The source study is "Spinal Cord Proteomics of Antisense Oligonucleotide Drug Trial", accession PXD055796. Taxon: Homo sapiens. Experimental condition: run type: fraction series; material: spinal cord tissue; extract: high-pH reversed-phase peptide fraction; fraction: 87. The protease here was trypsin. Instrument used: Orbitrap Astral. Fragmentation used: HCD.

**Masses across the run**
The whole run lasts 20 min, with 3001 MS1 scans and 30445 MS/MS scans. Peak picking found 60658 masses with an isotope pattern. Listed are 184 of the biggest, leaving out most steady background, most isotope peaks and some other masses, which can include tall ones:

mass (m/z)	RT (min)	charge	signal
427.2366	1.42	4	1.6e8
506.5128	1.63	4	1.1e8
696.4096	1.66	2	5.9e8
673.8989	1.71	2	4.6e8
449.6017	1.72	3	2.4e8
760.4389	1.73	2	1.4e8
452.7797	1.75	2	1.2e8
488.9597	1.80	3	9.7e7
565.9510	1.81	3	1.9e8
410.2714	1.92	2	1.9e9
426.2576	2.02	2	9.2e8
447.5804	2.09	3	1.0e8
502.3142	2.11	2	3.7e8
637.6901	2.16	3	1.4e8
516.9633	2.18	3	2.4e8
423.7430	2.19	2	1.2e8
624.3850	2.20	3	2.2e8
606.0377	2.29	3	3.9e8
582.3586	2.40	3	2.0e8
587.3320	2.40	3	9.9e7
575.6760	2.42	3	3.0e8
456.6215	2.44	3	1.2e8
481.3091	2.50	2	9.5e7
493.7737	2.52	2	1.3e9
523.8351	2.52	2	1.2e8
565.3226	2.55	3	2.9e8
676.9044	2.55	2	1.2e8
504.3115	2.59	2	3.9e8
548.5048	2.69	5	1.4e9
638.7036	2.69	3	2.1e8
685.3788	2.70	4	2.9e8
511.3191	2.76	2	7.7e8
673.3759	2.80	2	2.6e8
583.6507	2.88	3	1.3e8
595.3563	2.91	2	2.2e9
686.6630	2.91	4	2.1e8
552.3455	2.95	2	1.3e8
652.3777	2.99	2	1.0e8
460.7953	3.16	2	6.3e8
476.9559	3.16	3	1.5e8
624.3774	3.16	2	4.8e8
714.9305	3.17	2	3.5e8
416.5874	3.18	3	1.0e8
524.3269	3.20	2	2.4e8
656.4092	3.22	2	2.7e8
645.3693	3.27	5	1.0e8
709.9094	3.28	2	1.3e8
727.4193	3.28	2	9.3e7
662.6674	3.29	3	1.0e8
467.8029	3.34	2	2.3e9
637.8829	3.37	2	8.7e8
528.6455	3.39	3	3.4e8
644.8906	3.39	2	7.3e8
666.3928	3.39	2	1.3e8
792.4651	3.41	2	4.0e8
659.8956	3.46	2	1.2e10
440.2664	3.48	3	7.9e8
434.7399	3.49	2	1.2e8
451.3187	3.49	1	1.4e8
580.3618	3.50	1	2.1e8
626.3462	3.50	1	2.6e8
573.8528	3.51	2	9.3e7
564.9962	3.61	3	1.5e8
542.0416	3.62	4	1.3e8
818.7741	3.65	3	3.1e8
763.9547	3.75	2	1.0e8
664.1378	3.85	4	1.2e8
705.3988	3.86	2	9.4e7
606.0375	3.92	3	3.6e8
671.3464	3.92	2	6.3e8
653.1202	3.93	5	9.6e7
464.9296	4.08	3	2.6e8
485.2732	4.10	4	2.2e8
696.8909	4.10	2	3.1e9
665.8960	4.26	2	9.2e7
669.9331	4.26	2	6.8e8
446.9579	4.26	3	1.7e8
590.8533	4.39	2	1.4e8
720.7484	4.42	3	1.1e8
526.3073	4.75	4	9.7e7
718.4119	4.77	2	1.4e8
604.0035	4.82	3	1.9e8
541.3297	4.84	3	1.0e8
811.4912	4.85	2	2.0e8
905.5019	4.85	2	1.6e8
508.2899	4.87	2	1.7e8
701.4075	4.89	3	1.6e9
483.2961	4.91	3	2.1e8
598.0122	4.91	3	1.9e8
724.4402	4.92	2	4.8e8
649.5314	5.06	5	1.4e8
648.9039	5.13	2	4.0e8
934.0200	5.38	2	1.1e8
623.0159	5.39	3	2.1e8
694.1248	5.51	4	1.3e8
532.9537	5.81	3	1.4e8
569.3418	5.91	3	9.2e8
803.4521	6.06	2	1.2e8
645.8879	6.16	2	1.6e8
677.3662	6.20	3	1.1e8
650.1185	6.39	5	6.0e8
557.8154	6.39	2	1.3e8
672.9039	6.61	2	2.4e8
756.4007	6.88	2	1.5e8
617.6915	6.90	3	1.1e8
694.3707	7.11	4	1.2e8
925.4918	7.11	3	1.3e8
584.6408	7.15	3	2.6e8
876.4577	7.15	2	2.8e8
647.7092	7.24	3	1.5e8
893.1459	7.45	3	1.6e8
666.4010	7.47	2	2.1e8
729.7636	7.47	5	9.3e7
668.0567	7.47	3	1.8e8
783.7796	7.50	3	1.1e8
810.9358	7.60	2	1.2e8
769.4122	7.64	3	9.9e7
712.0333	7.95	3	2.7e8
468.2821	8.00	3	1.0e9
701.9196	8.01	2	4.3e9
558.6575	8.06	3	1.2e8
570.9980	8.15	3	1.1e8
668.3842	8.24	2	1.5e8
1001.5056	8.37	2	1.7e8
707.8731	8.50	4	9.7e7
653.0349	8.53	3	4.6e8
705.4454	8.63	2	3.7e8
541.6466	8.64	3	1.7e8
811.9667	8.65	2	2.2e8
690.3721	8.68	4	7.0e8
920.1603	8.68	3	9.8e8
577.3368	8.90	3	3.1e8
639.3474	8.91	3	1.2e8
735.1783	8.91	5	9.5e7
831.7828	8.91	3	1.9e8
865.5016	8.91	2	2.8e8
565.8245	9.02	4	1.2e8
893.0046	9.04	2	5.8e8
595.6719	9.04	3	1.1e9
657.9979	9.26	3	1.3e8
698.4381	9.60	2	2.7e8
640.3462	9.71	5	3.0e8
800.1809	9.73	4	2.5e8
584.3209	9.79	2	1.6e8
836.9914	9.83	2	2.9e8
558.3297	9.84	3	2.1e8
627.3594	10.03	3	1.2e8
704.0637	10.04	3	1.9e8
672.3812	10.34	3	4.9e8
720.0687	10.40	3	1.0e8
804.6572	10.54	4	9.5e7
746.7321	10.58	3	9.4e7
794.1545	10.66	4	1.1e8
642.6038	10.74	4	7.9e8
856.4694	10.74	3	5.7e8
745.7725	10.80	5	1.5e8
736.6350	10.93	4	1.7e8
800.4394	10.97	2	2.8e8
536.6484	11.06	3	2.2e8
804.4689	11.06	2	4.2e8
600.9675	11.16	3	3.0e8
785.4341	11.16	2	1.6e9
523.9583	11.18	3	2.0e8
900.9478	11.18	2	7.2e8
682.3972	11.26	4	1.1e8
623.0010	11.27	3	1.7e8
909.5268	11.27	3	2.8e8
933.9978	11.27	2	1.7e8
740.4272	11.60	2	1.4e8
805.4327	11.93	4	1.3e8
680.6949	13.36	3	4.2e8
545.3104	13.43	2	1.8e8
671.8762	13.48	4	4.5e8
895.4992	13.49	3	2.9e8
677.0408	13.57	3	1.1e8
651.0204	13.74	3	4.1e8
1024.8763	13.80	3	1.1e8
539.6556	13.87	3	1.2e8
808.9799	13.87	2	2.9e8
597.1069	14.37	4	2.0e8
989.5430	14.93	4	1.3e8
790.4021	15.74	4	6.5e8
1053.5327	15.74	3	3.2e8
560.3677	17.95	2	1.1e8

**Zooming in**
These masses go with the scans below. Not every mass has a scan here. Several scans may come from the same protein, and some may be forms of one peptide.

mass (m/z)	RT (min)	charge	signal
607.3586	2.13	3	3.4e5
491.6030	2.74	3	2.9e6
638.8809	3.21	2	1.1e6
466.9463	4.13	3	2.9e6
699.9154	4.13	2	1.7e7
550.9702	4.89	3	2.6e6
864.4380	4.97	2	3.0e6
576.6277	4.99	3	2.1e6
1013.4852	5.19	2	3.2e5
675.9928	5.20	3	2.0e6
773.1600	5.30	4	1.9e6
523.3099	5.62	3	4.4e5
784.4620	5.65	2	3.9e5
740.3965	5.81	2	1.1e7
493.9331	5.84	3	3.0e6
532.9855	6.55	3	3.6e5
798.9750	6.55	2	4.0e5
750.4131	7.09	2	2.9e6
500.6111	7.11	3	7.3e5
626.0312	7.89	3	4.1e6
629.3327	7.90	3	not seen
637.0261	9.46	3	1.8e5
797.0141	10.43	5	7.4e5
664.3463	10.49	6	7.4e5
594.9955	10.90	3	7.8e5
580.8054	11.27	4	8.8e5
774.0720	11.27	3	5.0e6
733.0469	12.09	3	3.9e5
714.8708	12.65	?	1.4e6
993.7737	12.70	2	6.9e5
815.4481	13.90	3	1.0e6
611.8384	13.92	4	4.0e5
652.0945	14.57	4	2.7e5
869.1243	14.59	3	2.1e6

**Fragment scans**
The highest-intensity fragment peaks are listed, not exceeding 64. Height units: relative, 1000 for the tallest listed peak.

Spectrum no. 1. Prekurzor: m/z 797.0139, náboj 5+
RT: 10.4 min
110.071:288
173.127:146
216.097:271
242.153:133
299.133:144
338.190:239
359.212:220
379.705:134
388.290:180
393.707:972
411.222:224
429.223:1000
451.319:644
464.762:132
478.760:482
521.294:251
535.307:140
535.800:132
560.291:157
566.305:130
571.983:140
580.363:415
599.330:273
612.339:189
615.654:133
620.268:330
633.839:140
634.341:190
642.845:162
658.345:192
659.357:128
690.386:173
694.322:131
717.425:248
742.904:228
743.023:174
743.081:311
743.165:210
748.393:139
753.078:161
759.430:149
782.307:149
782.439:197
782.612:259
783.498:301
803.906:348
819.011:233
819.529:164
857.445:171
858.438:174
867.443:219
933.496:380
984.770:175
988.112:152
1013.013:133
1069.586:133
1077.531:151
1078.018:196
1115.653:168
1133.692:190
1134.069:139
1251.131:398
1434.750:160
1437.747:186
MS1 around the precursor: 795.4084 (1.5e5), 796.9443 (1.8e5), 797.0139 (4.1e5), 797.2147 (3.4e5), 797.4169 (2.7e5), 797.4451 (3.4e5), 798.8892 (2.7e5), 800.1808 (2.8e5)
Possible identities:
#1 (+304.21)-SEHQAVLQSLSQTIEC(+57.02)LQQGGHEEGLVHEK(+304.21) as its M+1 isotope | confident
Source protein: Kinesin light chain 4 (KLC4, Q9NSK0)
Peaks accounted for:
- 110.07: H immonium
- 216.10: int(QS)
- 359.21: y3(2+)
- 393.71: b4(2+)
- 429.22: b5(2+)
- 451.32: y1
- 478.76: b6(2+)
- 521.29: b2
- 535.31: b7(2+)
- 580.36: y2
- 599.33: b8(2+)
- 633.84: b9-H2O(2+)
- 634.34: b9-NH3(2+)
- 642.85: b9(2+)
- 658.35: b3
- 690.39: b10-H2O(2+)
- 717.43: y3
- 742.90: b11(2+)
- 748.39: y11(2+)
- 803.91: y12-NH3(2+)
- 857.45: b5
- 867.44: y13-H2O(2+)
- 1013.01: y15(2+)
- 1069.59: b7
- 1077.53: y16(2+)
- 1115.65: y7
- 1134.07: y17(2+)

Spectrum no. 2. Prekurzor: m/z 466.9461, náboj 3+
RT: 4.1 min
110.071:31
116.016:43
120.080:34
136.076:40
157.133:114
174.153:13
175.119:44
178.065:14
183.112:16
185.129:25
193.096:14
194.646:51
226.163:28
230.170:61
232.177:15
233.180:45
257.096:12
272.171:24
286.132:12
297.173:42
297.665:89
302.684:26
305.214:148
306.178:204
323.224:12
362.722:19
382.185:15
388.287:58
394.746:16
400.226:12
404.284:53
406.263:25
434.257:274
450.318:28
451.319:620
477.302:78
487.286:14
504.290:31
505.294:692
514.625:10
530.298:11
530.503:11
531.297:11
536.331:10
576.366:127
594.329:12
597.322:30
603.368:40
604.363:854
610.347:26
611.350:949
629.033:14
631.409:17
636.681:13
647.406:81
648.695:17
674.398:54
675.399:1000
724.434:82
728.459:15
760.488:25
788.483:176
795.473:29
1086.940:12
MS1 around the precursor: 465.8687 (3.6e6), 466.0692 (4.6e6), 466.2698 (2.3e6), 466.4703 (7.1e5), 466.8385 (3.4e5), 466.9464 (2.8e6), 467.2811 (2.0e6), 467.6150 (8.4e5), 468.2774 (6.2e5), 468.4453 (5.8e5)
Possible identities:
#1 (+304.21)-EAVAIC(+57.02)K(+304.21) | confident
Source protein: Protein kinase C beta type (PRKCB, P05771) (or a close relative)
Peaks accounted for:
- 157.13: int(AI-CO)
- 185.13: int(AI)
- 226.16: y1(2+)
- 297.67: y2-NH3(2+)
- 305.21: intact tag
- 306.18: y2(2+)
- 362.72: y3(2+)
- 406.26: a1
- 434.26: b1
- 451.32: y1
- 477.30: a2
- 487.29: b2-H2O
- 505.29: b2
- 576.37: a3
- 594.33: y2-NH3
- 604.36: b3
- 611.35: y2
- 647.41: a4
- 675.40: b4
- 724.43: y3
- 760.49: a5
- 788.48: b5
- 795.47: y4

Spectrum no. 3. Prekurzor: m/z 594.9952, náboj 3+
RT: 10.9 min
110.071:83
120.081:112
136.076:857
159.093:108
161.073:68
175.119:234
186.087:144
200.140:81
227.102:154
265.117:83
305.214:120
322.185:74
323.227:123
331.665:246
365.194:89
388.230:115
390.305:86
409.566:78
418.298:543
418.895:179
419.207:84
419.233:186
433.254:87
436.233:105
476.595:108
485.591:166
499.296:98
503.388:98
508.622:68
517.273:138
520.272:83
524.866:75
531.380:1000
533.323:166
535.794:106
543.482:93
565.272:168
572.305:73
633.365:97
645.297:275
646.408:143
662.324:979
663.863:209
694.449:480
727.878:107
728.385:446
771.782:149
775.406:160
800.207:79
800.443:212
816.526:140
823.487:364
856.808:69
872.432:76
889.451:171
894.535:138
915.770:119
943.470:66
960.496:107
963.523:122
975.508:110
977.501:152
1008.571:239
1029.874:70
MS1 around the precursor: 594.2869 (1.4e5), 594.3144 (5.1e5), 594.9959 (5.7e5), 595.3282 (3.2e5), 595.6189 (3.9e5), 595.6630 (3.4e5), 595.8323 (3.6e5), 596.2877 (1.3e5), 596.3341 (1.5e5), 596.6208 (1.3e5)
Possible identities:
#1 (+304.21)-LLYEANLPENFR | confident
Source protein: Stromal membrane-associated protein 1 (SMAP1, Q8IYB5)
Peaks accounted for:
- 120.08: F immonium
- 136.08: Y immonium
- 175.12: y1
- 186.09: int(AN)
- 227.10: int(PE)
- 305.21: intact tag
- 322.19: y2
- 331.67: y5(2+)
- 390.31: a1
- 418.30: b1
- 419.21: y3-NH3
- 436.23: y3
- 503.39: a2
- 531.38: b2
- 565.27: y4
- 645.30: y5-NH3
- 662.32: y5
- 694.45: b3
- 775.41: y6
- 823.49: b4
- 872.43: y7-NH3
- 889.45: y7
- 894.54: b5
- 943.47: y8-NH3
- 960.50: y8
- 1008.57: b6

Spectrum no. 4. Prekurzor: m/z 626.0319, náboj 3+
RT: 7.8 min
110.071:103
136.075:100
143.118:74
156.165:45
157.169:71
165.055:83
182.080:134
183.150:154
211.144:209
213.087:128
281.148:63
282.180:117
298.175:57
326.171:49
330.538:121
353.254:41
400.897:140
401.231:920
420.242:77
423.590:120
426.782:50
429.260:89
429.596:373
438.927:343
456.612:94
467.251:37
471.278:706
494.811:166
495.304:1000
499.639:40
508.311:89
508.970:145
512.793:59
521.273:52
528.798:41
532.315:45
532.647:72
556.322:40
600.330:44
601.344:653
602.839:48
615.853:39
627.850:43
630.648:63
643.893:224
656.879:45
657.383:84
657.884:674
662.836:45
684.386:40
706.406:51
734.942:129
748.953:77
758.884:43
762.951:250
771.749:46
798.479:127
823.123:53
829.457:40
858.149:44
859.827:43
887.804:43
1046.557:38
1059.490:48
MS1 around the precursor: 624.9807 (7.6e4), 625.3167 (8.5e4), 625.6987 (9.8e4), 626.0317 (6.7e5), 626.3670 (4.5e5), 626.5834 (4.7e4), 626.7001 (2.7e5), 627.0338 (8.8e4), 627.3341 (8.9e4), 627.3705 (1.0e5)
Possible identities:
#1 (+304.21)-DK(+304.21)HPDLPLAVY | confident
Source protein: Delta-aminolevulinic acid dehydratase (ALAD, P13716)
Peaks accounted for:
- 110.07: H immonium
- 136.08: Y immonium
- 182.08: y1
- 281.15: y2
- 282.18: int(PLA)
- 326.17: int(PDL)
- 420.24: b1
- 495.30: b3(2+)
- 601.34: b5(2+)
- 657.88: b6(2+)
- 706.41: b7(2+)
- 762.95: b8(2+)
- 798.48: b9(2+)

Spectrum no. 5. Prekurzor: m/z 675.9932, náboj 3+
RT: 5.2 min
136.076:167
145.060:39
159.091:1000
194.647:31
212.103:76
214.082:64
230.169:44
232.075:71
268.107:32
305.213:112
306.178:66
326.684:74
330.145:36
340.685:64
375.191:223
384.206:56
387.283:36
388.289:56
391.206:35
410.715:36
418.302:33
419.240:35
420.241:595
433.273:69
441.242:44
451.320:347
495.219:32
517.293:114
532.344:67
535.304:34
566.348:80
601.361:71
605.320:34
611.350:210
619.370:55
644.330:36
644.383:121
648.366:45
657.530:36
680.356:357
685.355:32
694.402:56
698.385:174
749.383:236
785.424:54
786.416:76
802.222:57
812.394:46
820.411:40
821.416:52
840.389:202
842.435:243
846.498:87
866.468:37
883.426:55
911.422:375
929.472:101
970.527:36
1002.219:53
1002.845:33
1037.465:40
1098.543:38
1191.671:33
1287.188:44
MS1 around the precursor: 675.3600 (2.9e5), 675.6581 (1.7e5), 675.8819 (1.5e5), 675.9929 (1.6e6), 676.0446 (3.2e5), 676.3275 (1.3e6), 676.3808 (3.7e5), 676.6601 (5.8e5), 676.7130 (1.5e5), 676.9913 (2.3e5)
Possible identities:
#1 (+304.21)-DPYC(+57.02)AWSGSSC(+57.02)K(+304.21) | confident
Source protein: Semaphorin-4B (SEMA4B, Q9NPR2)
Peaks accounted for:
- 136.08: Y immonium
- 145.06: int(SG)
- 159.09: W immonium
- 232.08: int(C(+57.02)A)
- 305.21: intact tag
- 306.18: y2(2+)
- 384.21: y4-H2O(2+)
- 420.24: b1
- 451.32: y1
- 517.29: b2
- 611.35: y2
- 680.36: b3
- 698.39: y3
- 812.39: a4
- 840.39: b4
- 842.44: y5
- 883.43: a5
- 911.42: b5
- 929.47: y6

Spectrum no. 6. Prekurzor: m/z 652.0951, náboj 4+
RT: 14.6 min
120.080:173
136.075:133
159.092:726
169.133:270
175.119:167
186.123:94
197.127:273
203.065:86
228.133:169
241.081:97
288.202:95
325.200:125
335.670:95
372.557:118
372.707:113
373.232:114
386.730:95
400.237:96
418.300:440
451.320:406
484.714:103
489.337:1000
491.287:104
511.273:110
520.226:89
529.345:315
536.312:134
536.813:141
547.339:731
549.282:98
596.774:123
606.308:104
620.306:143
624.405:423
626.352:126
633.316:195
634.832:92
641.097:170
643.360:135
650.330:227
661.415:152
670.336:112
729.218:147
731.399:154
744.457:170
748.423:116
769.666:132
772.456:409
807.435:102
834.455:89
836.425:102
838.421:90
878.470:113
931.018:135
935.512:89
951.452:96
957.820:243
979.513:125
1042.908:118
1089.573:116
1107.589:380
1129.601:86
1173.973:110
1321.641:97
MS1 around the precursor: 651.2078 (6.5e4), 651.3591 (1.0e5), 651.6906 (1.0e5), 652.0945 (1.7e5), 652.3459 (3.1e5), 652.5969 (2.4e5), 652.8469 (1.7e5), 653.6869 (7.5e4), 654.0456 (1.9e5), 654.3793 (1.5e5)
Possible identities:
#1 (+304.21)-LEPQWINVLQEDSVTLTC(+57.02)R | confident
Source protein: Low affinity immunoglobulin gamma Fc region receptor II-c (FCGR2C, P31995) (or a close relative)
Peaks accounted for:
- 159.09: W immonium
- 175.12: y1
- 418.30: b1
- 547.34: b2
- 549.28: y4
- 650.33: y5
- 731.40: y6-H2O
- 744.46: a4
- 772.46: b4
- 836.43: y7
- 951.45: y8
- 1321.64: y11

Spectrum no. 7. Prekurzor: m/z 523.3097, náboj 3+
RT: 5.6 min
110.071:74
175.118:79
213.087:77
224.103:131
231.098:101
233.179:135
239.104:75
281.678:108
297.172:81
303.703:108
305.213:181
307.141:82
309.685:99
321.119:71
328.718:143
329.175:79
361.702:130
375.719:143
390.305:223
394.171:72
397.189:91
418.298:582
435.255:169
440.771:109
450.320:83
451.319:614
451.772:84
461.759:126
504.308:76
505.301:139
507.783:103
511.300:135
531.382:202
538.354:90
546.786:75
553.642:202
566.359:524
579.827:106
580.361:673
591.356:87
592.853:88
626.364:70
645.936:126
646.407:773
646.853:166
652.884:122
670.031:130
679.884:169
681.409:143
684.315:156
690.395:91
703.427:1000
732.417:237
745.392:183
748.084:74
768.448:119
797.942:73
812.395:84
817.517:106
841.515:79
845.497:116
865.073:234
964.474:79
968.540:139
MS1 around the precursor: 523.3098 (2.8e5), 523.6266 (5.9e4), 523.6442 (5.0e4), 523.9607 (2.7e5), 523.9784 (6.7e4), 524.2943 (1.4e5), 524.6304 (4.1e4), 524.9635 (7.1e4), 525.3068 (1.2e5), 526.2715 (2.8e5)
Possible identities:
#1 (+304.21)-LLDGPSTEK(+304.21) | confident
Source protein: Transcription elongation factor A protein 1 (TCEA1, P23193)
Peaks accounted for:
- 213.09: int(TE-H2O)
- 231.10: int(TE)
- 281.68: y2-H2O(2+)
- 305.21: intact tag
- 375.72: y4-H2O(2+)
- 390.31: a1
- 418.30: b1
- 451.32: y1
- 461.76: y6(2+)
- 531.38: b2
- 580.36: y2
- 646.41: b3
- 681.41: y3
- 703.43: b4
- 768.45: y4

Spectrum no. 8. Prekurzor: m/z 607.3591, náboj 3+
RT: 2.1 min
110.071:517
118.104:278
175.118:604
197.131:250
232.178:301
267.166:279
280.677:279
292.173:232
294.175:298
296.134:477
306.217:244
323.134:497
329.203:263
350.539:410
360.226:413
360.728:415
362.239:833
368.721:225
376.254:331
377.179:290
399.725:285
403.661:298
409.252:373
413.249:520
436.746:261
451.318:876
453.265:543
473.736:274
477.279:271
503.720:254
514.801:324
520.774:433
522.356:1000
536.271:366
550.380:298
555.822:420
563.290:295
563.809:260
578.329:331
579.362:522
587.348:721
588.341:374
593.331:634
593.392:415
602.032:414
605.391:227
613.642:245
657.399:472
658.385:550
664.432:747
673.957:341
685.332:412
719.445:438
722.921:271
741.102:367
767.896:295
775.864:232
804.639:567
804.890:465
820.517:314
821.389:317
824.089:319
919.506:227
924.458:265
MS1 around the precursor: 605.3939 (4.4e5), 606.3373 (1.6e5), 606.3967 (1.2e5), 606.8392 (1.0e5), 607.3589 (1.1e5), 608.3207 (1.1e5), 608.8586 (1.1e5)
Possible identities:
#1 (+304.21)-GPQARGQ(+0.98)GVAAAK(+304.21) | leaning
#2 (+304.21)-GPQARGQGVAAAK(+304.21) as its M+1 isotope | doubtful
#3 (+304.21)-GPQ(+0.98)ARGQGVAAAK(+304.21) | doubtful
Source protein: Coiled-coil and C2 domain-containing protein 1B (CC2D1B, Q5T0F9)
Peaks accounted for, assuming the first:
- 362.24: b1
- 451.32: y1
- 520.77: b8-NH3(2+)
- 522.36: y2
- 587.35: b3
- 593.39: y3
- 658.39: b4
- 664.43: y4
- 820.52: y6

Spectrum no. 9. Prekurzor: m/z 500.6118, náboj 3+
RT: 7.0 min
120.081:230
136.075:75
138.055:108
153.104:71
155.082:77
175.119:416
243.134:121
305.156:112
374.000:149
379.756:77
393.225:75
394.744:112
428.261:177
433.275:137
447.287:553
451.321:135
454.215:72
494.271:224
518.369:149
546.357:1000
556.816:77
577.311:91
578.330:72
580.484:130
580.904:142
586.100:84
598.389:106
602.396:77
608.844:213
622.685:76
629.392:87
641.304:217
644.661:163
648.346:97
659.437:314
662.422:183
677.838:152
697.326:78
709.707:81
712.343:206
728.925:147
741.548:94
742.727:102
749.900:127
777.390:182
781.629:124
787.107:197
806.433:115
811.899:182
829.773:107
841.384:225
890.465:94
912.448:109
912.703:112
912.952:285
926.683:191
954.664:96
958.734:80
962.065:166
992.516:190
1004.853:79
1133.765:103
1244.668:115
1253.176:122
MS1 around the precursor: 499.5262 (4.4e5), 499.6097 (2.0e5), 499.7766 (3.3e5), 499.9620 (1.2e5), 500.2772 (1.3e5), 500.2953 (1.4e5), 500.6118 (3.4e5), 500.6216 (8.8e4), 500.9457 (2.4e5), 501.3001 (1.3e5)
Possible identities:
#1 (+304.21)-AAVLEAM(+15.99)TAFR | confident
Source protein: Delta-aminolevulinic acid dehydratase (ALAD, P13716)
Peaks accounted for:
- 120.08: F immonium
- 175.12: y1
- 305.16: y2-NH3
- 393.23: y3
- 447.29: b2
- 494.27: y4
- 518.37: a3
- 546.36: b3
- 577.31: y5-CH4SO
- 641.30: y5
- 648.35: y6-CH4SO
- 659.44: b4
- 712.34: y6
- 777.39: y7-CH4SO
- 841.38: y7
- 890.47: y8-CH4SO

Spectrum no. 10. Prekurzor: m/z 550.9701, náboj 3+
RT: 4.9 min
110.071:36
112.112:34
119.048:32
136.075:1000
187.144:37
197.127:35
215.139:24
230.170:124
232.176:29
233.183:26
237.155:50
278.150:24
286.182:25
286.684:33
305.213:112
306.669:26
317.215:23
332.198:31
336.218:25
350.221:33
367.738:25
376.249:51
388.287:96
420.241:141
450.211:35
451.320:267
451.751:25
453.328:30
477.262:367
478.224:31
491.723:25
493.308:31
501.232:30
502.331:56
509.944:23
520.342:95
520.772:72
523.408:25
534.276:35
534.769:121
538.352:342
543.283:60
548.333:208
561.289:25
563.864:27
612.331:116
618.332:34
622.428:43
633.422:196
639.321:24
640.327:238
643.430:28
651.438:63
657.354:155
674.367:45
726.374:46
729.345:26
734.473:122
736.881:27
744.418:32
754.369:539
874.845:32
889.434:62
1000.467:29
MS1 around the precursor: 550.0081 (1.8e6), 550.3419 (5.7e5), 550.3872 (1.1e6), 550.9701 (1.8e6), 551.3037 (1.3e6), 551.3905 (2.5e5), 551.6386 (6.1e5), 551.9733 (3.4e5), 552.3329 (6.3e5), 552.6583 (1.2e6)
Possible identities: no peptide assigned

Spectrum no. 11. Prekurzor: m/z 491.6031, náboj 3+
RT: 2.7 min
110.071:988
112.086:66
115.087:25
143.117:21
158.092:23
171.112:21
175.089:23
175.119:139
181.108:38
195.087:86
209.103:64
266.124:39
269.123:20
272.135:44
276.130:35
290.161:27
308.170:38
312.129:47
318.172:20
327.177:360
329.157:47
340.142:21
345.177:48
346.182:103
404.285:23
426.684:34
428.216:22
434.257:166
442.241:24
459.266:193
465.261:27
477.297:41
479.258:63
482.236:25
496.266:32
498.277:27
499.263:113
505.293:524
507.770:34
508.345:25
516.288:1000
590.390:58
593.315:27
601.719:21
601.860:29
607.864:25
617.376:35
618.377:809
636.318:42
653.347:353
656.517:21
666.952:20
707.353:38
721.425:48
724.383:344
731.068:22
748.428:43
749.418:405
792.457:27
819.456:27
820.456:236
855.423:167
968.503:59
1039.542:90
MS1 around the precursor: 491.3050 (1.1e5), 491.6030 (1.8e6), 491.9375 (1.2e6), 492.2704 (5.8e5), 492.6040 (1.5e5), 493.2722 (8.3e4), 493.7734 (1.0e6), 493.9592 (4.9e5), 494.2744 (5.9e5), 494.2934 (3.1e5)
Possible identities:
#1 (+304.21)-EALMAHGLGNR | confident
Source protein: Delta-aminolevulinic acid dehydratase (ALAD, P13716)
Peaks accounted for:
- 110.07: H immonium
- 112.09: R-NH3 immonium
- 143.12: int(GL-CO)
- 158.09: y1-NH3
- 171.11: int(GL)
- 175.12: y1
- 181.11: int(AH-CO)
- 195.09: int(HG)
- 209.10: int(AH)
- 266.12: int(AHG)
- 272.14: y2-NH3
- 308.17: int(HGL)
- 327.18: y6(2+)
- 329.16: y3-NH3
- 340.14: int(MAH)
- 346.18: y3
- 428.22: y8(2+)
- 434.26: b1
- 442.24: y4-NH3
- 459.27: y4
- 477.30: a2
- 479.26: b6(2+)
- 499.26: y5-NH3
- 505.29: b2
- 507.77: b7(2+)
- 516.29: y5
- 618.38: b3
- 636.32: y6-NH3
- 653.35: y6
- 707.35: y7-NH3
- 721.43: a4
- 724.38: y7
- 749.42: b4
- 792.46: a5
- 820.46: b5
- 855.42: y8
- 968.50: y9
- 1039.54: y10

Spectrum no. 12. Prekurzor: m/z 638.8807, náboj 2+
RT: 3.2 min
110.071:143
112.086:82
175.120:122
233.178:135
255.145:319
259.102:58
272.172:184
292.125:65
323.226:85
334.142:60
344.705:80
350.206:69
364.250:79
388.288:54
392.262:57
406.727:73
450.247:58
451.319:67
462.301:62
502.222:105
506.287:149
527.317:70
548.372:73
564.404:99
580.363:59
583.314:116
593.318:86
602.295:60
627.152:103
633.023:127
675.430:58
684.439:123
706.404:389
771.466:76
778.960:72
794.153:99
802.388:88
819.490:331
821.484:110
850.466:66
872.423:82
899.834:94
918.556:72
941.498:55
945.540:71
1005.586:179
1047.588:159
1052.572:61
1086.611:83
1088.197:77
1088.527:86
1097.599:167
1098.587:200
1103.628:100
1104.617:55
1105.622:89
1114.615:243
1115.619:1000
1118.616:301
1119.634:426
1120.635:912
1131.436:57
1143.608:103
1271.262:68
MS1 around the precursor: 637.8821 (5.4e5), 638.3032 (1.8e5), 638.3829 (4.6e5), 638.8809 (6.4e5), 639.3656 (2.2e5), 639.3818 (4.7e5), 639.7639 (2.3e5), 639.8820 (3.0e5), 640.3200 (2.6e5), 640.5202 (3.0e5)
Possible identities:
#1 (+304.21)-SNSIIVSPR | confident
Source protein: DNA excision repair protein ERCC-1 (ERCC1, P07992)
Peaks accounted for:
- 112.09: R-NH3 immonium
- 175.12: y1
- 255.15: y2-NH3
- 272.17: y2
- 364.25: a1
- 506.29: b2
- 593.32: b3
- 684.44: y6
- 706.40: b4
- 771.47: y7
- 819.49: b5
- 918.56: b6
- 1005.59: b7

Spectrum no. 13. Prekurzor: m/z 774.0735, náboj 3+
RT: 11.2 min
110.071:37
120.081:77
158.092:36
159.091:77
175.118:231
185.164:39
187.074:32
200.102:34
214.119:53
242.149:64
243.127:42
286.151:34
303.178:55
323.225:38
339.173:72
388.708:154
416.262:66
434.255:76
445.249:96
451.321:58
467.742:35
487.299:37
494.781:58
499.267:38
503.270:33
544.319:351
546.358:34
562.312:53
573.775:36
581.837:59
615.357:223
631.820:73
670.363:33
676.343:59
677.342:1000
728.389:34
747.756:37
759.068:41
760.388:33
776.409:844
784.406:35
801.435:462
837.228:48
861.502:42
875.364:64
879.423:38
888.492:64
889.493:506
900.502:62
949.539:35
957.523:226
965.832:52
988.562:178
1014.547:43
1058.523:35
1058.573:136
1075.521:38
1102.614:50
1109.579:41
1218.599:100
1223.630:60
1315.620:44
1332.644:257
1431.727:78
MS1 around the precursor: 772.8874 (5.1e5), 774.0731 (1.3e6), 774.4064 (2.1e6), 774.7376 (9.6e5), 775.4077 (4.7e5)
Possible identities:
#1 (+304.21)-EGADVIVNC(+57.02)TGVWAGALQR | confident
Source protein: D-amino-acid oxidase (DAO, P14920)
Peaks accounted for:
- 158.09: y1-NH3
- 159.09: W immonium
- 175.12: y1
- 200.10: int(AGA)
- 214.12: int(VN)
- 242.15: int(LQ)
- 286.15: y2-NH3
- 303.18: y2
- 416.26: y3
- 434.26: b1
- 487.30: y4
- 544.32: y5
- 562.31: b3
- 615.36: y6
- 677.34: b4
- 776.41: b5
- 784.41: y7-NH3
- 801.44: y7
- 861.50: a6
- 889.49: b6
- 900.50: y8
- 957.52: y9
- 988.56: b7
- 1058.57: y10
- 1102.61: b8
- 1218.60: y11
- 1315.62: y12-NH3
- 1332.64: y12
- 1431.73: y13

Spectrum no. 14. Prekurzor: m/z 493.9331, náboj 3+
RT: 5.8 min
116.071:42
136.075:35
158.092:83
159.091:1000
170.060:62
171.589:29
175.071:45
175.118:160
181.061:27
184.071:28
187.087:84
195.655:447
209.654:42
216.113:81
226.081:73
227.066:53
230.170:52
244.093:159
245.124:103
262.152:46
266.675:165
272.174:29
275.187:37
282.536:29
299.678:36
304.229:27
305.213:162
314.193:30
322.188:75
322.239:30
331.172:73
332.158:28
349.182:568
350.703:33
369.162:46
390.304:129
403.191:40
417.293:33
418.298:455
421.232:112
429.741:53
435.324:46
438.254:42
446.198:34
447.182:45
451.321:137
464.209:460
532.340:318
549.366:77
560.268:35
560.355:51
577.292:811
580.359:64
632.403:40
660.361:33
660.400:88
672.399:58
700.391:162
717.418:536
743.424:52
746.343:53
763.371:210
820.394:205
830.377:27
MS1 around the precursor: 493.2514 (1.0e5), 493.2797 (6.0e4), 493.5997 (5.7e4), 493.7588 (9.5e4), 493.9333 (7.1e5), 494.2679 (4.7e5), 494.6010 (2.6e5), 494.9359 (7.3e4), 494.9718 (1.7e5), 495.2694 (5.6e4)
Possible identities:
#1 (+304.21)-INQGWLDSSR | confident
Source protein: Fermitin family homolog 2 (FERMT2, Q96AC1)
Peaks accounted for:
- 158.09: y1-NH3
- 159.09: W immonium
- 175.07: int(SS)
- 175.12: y1
- 245.12: y2-NH3
- 262.15: y2
- 305.21: intact tag
- 331.17: y3-H2O
- 332.16: y3-NH3
- 349.18: y3
- 390.30: a1
- 418.30: b1
- 446.20: y4-H2O
- 447.18: y4-NH3
- 464.21: y4
- 532.34: b2
- 560.27: y5-NH3
- 577.29: y5
- 632.40: a3
- 660.40: b3
- 700.39: b4-NH3
- 717.42: b4
- 746.34: y6-NH3
- 763.37: y6
- 820.39: y7

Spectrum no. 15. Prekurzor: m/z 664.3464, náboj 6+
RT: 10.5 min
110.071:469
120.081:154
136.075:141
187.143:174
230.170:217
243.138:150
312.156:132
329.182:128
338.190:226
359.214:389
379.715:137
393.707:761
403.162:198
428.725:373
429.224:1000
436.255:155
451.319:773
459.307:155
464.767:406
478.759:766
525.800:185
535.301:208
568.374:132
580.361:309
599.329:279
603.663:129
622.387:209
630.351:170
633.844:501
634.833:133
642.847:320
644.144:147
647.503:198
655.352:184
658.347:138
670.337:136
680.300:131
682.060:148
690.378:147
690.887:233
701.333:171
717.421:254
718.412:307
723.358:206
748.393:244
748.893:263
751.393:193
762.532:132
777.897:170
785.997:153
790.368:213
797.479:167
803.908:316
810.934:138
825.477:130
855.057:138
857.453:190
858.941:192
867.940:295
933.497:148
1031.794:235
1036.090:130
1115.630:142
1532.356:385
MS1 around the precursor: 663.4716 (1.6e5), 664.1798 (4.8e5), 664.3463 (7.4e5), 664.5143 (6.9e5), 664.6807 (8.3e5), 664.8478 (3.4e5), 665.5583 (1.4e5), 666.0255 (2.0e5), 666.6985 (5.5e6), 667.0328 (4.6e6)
Possible identities:
#1 (+304.21)-SEHQAVLQSLSQTIEC(+57.02)LQQGGHEEGLVHEK(+304.21) as its M+1 isotope | fairly confident
Source protein: Kinesin light chain 4 (KLC4, Q9NSK0)
Peaks accounted for:
- 110.07: H immonium
- 329.18: int(LQS)
- 359.21: y3(2+)
- 393.71: b4(2+)
- 403.16: int(IEC(+57.02))
- 429.22: b5(2+)
- 451.32: y1
- 478.76: b6(2+)
- 535.30: b7(2+)
- 580.36: y2
- 599.33: b8(2+)
- 630.35: a3
- 633.84: b9-H2O(2+)
- 642.85: b9(2+)
- 658.35: b3
- 690.38: b10-H2O(2+)
- 717.42: y3
- 748.39: y11(2+)
- 748.89: y11(2+) iso1
- 803.91: y12-NH3(2+)
- 867.94: y13-NH3(2+)
- 1115.63: y7

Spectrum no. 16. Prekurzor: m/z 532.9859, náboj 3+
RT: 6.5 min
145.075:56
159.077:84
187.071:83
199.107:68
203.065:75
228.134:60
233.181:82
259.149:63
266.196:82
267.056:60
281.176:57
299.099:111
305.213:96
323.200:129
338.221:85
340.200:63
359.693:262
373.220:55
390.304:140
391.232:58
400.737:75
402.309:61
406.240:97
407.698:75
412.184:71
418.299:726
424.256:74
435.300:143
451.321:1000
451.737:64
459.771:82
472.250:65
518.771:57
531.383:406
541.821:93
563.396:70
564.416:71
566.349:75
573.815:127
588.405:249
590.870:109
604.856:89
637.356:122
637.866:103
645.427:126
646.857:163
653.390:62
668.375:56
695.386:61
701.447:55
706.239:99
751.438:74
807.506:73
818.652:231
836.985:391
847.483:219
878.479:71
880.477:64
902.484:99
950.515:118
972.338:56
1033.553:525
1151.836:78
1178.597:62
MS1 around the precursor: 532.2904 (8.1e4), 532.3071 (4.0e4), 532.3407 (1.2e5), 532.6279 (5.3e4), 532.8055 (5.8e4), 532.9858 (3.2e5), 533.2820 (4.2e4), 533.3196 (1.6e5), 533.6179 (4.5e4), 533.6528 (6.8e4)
Possible identities:
#1 (+304.21)-IIGGSDADIK(+304.21) | confident
Source protein: Complement C1s subcomponent (C1S, P09871)
Peaks accounted for:
- 228.13: int(IGG)
- 305.21: intact tag
- 390.30: a1
- 418.30: b1
- 451.32: y1
- 531.38: b2
- 588.41: b3
- 645.43: b4
- 847.48: b6
- 1033.55: b8

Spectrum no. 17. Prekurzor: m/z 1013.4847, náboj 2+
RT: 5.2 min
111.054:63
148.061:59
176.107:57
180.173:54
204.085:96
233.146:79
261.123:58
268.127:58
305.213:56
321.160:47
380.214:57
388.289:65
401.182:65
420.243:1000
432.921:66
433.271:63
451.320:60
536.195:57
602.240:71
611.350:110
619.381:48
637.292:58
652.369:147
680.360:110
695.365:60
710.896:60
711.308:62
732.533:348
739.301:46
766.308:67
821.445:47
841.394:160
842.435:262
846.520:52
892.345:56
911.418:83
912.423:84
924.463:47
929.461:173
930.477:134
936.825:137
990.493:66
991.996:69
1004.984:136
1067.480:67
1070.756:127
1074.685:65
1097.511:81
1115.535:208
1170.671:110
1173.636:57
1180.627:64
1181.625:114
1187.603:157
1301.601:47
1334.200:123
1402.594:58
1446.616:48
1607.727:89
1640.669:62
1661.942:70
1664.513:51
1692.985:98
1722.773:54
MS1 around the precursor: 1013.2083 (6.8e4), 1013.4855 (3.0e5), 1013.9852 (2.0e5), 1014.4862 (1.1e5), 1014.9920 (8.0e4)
The same neutral mass as scan 5, at another charge and at about the same time. Shared peaks include scan 5's b1, b3, b5, y1, y2, y5 and y6.
Possible identities:
#1 (+304.21)-DPYC(+57.02)AWSGSSC(+57.02)K(+304.21) | confident
Source protein: Semaphorin-4B (SEMA4B, Q9NPR2)
Peaks accounted for:
- 305.21: intact tag
- 420.24: b1
- 451.32: y1
- 611.35: y2
- 652.37: a3
- 680.36: b3
- 842.44: y5
- 911.42: b5
- 912.42: b5 iso1
- 929.46: y6
- 1004.98: prec-NH3(2+)
- 1097.51: b6
- 1115.54: y7

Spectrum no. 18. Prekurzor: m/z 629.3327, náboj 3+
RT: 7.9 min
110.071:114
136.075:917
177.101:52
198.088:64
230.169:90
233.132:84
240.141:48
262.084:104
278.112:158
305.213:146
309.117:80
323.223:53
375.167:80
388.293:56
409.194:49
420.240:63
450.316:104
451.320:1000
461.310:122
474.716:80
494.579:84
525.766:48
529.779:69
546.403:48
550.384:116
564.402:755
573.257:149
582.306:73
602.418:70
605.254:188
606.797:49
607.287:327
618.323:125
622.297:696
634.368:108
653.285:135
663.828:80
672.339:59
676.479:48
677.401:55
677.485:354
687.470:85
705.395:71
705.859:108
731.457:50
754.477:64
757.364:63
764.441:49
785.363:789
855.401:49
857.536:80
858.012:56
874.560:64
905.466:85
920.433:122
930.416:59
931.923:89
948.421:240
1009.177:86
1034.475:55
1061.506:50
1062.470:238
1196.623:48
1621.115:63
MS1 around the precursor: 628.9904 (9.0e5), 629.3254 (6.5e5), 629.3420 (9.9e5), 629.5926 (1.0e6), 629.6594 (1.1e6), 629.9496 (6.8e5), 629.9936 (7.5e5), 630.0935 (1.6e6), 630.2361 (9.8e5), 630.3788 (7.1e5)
Possible identities:
#1 (+304.21)-DSDYYNM(+15.99)LLK(+304.21) | confident
Source protein: AP-2 complex subunit beta (AP2B1, P63010)
Peaks accounted for:
- 136.08: Y immonium
- 262.08: int(NM(+15.99))
- 278.11: int(YN)
- 305.21: intact tag
- 375.17: int(NM(+15.99)L)
- 420.24: b1
- 451.32: y1
- 564.40: y2
- 622.30: b3
- 677.49: y3
- 757.36: a4
- 785.36: b4
- 874.56: y5-CH4SO
- 920.43: a5
- 930.42: b5-H2O
- 948.42: b5
- 1034.48: a6
- 1062.47: b6

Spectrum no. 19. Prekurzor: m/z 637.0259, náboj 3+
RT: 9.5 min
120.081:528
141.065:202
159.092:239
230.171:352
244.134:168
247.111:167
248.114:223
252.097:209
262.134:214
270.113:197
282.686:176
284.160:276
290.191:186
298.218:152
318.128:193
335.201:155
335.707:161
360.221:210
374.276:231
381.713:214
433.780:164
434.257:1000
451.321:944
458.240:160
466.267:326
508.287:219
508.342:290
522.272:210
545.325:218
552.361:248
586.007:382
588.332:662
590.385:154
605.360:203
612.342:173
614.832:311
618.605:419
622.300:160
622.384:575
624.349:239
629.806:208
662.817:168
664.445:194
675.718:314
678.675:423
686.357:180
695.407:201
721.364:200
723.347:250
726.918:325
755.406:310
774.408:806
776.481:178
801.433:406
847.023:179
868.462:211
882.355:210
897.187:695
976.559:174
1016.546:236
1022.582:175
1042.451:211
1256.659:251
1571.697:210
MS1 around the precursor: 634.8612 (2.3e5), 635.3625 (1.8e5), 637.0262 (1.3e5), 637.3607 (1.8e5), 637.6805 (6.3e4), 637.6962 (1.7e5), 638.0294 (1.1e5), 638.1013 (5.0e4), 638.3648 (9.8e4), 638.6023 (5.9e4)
Possible identities:
#1 (+304.21)-EPGWLEGTLNGK(+304.21) | confident
Source protein: Rho GTPase-activating protein 10 (ARHGAP10, A1A4S6) (or a close relative)
Peaks accounted for:
- 159.09: W immonium
- 434.26: b1
- 451.32: y1
- 508.34: y2
- 588.33: b3
- 605.36: y3-NH3
- 622.38: y3
- 774.41: b4
- 1016.55: b6
- 1022.58: y7

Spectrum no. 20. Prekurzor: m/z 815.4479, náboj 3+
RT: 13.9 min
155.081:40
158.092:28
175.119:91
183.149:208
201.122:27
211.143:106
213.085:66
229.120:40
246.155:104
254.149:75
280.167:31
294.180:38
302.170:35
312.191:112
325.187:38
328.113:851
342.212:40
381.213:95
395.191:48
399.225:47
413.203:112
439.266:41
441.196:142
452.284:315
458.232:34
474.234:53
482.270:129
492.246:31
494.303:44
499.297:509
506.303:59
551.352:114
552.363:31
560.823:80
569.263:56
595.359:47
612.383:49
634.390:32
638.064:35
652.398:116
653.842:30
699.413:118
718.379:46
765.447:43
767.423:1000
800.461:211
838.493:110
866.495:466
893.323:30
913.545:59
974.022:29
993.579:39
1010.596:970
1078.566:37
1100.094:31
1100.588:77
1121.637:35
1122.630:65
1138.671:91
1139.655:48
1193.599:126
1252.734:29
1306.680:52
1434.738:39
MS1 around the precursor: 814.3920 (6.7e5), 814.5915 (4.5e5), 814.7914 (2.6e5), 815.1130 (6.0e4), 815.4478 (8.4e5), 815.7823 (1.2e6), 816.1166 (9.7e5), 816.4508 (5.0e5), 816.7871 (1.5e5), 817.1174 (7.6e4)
Possible identities:
#1 (+304.21)-FVTDVPDDIQPITSLPGVAR | confident
Source protein: Delta-aminolevulinic acid dehydratase (ALAD, P13716)
Peaks accounted for:
- 155.08: int(PG)
- 158.09: y1-NH3
- 175.12: y1
- 183.15: int(PI-CO)
- 201.12: int(VT)
- 211.14: int(PI)
- 213.09: int(PD)
- 229.12: int(DI)
- 246.16: y2
- 254.15: int(PGV)
- 294.18: int(PIT-H2O)
- 302.17: int(ITS)
- 312.19: int(PIT)
- 325.19: int(PGVA)
- 328.11: int(PDD)
- 399.23: int(PITS)
- 413.20: int(TDVP)
- 441.20: int(PDDI)
- 452.28: b1
- 482.27: y5-NH3
- 499.30: y5
- 551.35: b2
- 560.82: y11-H2O(2+)
- 595.36: y6-NH3
- 612.38: y6
- 634.39: b3-H2O
- 652.40: b3
- 699.41: y7
- 767.42: b4
- 800.46: y8
- 838.49: a5
- 866.50: b5
- 913.55: y9
- 993.58: y10-NH3
- 1010.60: y10
- 1078.57: b7
- 1121.64: y11-NH3
- 1193.60: b8
- 1306.68: b9
- 1434.74: b10

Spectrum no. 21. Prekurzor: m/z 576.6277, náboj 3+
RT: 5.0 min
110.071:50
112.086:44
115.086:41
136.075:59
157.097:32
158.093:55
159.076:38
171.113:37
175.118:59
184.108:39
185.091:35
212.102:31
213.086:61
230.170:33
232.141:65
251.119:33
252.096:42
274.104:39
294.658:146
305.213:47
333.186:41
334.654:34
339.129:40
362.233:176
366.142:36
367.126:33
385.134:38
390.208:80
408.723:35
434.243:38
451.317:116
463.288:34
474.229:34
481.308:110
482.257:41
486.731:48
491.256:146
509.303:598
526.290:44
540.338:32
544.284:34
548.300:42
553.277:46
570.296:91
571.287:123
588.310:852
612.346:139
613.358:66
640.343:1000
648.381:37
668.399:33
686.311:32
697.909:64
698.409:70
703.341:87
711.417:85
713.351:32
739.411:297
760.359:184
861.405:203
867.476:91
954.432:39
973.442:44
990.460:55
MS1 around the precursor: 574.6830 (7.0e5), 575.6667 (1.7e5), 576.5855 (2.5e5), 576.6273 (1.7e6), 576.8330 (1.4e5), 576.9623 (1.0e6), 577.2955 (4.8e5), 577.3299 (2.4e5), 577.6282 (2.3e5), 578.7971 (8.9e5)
Possible identities:
#1 (+304.21)-GFMVQTGDPTGTGR | confident
Source protein: Peptidyl-prolyl cis-trans isomerase-like 3 (PPIL3, Q9H2H8)
Peaks accounted for:
- 112.09: R-NH3 immonium
- 158.09: y1-NH3
- 159.08: int(TG)
- 175.12: y1
- 185.09: int(DP-CO)
- 213.09: int(DP)
- 232.14: y2
- 274.10: int(TGD)
- 294.66: y6(2+)
- 305.21: intact tag
- 333.19: y3
- 362.23: b1
- 390.21: y4
- 474.23: y5-NH3
- 481.31: a2
- 491.26: y5
- 509.30: b2
- 570.30: y6-H2O
- 571.29: y6-NH3
- 588.31: y6
- 612.35: a3
- 640.34: b3
- 686.31: y7-NH3
- 703.34: y7
- 711.42: a4
- 739.41: b4
- 760.36: y8
- 861.41: y9
- 867.48: b5

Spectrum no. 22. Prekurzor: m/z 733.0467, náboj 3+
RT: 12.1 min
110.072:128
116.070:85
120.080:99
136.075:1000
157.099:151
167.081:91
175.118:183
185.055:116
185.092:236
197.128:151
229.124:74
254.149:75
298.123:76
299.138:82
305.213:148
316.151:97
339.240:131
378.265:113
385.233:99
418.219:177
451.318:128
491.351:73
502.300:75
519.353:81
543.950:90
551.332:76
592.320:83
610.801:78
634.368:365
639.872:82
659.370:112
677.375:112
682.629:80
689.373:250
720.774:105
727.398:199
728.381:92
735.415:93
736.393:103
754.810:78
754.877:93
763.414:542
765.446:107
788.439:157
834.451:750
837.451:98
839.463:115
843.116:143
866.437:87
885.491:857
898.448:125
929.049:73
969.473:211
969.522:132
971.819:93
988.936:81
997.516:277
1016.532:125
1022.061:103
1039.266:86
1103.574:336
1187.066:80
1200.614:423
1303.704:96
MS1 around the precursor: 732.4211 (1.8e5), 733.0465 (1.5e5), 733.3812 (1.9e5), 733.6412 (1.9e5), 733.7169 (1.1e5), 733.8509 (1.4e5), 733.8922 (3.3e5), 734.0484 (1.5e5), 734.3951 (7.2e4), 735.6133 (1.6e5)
Possible identities:
#1 (+304.21)-TIDEAYPSMPVGITGWR | confident
Source protein: Translation initiation factor IF-2, mitochondrial (MTIF2, P46199)
Peaks accounted for:
- 136.08: Y immonium
- 167.08: int(PS-H2O)
- 175.12: y1
- 185.09: int(PS)
- 197.13: int(PV)
- 254.15: int(PVG)
- 305.21: intact tag
- 378.27: a1
- 418.22: y3
- 491.35: a2
- 634.37: b3
- 689.37: y6
- 735.42: a4
- 763.41: b4
- 788.44: y7
- 834.45: b5
- 885.49: y8
- 969.52: a6
- 997.52: b6
- 1016.53: y9
- 1103.57: y10
- 1200.61: y11

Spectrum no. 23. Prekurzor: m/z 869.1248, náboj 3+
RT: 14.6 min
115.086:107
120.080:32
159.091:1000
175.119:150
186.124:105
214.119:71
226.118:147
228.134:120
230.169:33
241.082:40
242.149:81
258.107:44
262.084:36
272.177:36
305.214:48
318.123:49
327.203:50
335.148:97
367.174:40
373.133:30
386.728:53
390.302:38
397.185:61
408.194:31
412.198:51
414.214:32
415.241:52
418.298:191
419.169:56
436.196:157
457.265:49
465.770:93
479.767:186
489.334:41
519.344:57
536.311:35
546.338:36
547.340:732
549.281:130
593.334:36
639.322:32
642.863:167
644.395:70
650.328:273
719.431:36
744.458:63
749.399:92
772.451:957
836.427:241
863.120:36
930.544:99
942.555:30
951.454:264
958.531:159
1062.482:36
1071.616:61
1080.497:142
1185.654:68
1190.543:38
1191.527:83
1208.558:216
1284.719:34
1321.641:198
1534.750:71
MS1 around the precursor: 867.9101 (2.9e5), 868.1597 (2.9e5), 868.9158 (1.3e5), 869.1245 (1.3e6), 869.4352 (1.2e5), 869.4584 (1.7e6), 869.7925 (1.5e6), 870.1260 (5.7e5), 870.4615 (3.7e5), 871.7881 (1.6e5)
The same neutral mass as scan 6, at another charge and at about the same time. The peaks in common include scan 6's b2, b4, y1, y4, y5, y7, y8 and y11.
Possible identities:
#1 (+304.21)-LEPQWINVLQEDSVTLTC(+57.02)R | confident
Source protein: Low affinity immunoglobulin gamma Fc region receptor II-c (FCGR2C, P31995) (or a close relative)
Peaks accounted for:
- 159.09: W immonium
- 175.12: y1
- 186.12: int(NV-CO)
- 214.12: int(NV)
- 226.12: int(PQ)
- 228.13: int(IN)
- 242.15: int(LQ)
- 258.11: int(QE)
- 262.08: int(TC(+57.02))
- 305.21: intact tag
- 318.12: y2-NH3
- 327.20: int(INV)
- 335.15: y2
- 373.13: int(QED)
- 390.30: a1
- 412.20: int(PQW)
- 414.21: int(WIN)
- 418.30: b1
- 419.17: y3-NH3
- 436.20: y3
- 519.34: a2
- 547.34: b2
- 549.28: y4
- 639.32: int(PQWIN)
- 644.40: b3
- 650.33: y5
- 744.46: a4
- 749.40: y6
- 772.45: b4
- 836.43: y7
- 863.12: prec-H2O(3+)
- 951.45: y8
- 958.53: b5
- 1062.48: y9-H2O
- 1071.62: b6
- 1080.50: y9
- 1185.65: b7
- 1190.54: y10-H2O
- 1191.53: y10-NH3
- 1208.56: y10
- 1284.72: b8
- 1321.64: y11
- 1534.75: y13

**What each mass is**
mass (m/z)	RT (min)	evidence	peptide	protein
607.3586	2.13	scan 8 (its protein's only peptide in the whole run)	(+304.21)-GPQARGQ(+0.98)GVAAAK(+304.21) (uncertain)	CC2D1B (rests on one peptide)
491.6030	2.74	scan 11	(+304.21)-EALMAHGLGNR	ALAD
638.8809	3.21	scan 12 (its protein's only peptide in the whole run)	(+304.21)-SNSIIVSPR	ERCC1 (rests on one peptide)
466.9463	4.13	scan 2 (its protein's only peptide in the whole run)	(+304.21)-EAVAIC(+57.02)K(+304.21)	PRKCB (or a close relative) (rests on one peptide)
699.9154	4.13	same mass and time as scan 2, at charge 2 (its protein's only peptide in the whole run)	(+304.21)-EAVAIC(+57.02)K(+304.21)	PRKCB (or a close relative) (rests on one peptide)
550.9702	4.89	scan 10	not assigned	-
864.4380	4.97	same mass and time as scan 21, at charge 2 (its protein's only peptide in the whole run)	(+304.21)-GFMVQTGDPTGTGR	PPIL3 (rests on one peptide)
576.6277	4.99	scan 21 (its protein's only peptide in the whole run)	(+304.21)-GFMVQTGDPTGTGR	PPIL3 (rests on one peptide)
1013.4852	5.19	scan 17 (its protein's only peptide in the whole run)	(+304.21)-DPYC(+57.02)AWSGSSC(+57.02)K(+304.21)	SEMA4B (rests on one peptide)
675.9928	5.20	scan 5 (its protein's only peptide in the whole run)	(+304.21)-DPYC(+57.02)AWSGSSC(+57.02)K(+304.21)	SEMA4B (rests on one peptide)
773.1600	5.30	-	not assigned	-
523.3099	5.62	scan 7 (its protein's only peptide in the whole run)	(+304.21)-LLDGPSTEK(+304.21)	TCEA1 (rests on one peptide)
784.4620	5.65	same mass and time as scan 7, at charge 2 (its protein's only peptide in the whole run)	(+304.21)-LLDGPSTEK(+304.21)	TCEA1 (rests on one peptide)
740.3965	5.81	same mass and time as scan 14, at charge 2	(+304.21)-INQGWLDSSR	FERMT2
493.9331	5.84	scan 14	(+304.21)-INQGWLDSSR	FERMT2
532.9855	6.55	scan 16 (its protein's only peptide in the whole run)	(+304.21)-IIGGSDADIK(+304.21)	C1S (rests on one peptide)
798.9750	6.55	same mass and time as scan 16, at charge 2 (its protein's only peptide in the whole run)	(+304.21)-IIGGSDADIK(+304.21)	C1S (rests on one peptide)
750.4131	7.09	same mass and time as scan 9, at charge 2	(+304.21)-AAVLEAM(+15.99)TAFR	ALAD
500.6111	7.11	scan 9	(+304.21)-AAVLEAM(+15.99)TAFR	ALAD
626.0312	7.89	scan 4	(+304.21)-DK(+304.21)HPDLPLAVY	ALAD
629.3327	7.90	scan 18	(+304.21)-DSDYYNM(+15.99)LLK(+304.21)	AP2B1
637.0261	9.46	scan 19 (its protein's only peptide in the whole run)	(+304.21)-EPGWLEGTLNGK(+304.21)	ARHGAP10 (or a close relative) (rests on one peptide)
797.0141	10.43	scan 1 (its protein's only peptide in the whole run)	(+304.21)-SEHQAVLQSLSQTIEC(+57.02)LQQGGHEEGLVHEK(+304.21) as its M+1 isotope	KLC4 (rests on one peptide)
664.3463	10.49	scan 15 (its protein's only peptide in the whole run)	(+304.21)-SEHQAVLQSLSQTIEC(+57.02)LQQGGHEEGLVHEK(+304.21) as its M+1 isotope	KLC4 (rests on one peptide)
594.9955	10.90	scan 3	(+304.21)-LLYEANLPENFR	SMAP1
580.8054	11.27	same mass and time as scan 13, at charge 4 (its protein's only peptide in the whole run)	(+304.21)-EGADVIVNC(+57.02)TGVWAGALQR	DAO (rests on one peptide)
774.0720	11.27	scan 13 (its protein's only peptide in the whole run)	(+304.21)-EGADVIVNC(+57.02)TGVWAGALQR	DAO (rests on one peptide)
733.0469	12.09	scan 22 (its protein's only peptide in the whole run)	(+304.21)-TIDEAYPSMPVGITGWR	MTIF2 (rests on one peptide)
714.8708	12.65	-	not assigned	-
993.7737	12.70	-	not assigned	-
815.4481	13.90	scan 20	(+304.21)-FVTDVPDDIQPITSLPGVAR	ALAD
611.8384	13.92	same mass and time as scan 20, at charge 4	(+304.21)-FVTDVPDDIQPITSLPGVAR	ALAD
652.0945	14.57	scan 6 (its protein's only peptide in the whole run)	(+304.21)-LEPQWINVLQEDSVTLTC(+57.02)R	FCGR2C (or a close relative) (rests on one peptide)
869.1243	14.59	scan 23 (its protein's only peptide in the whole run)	(+304.21)-LEPQWINVLQEDSVTLTC(+57.02)R	FCGR2C (or a close relative) (rests on one peptide)

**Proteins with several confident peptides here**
- Scans 4, 9, 11 and 20: 4 peptides of Delta-aminolevulinic acid dehydratase (ALAD, P13716). These scans cover residues 36-55, 180-190, 266-276 and 298-308 of its 330 residues.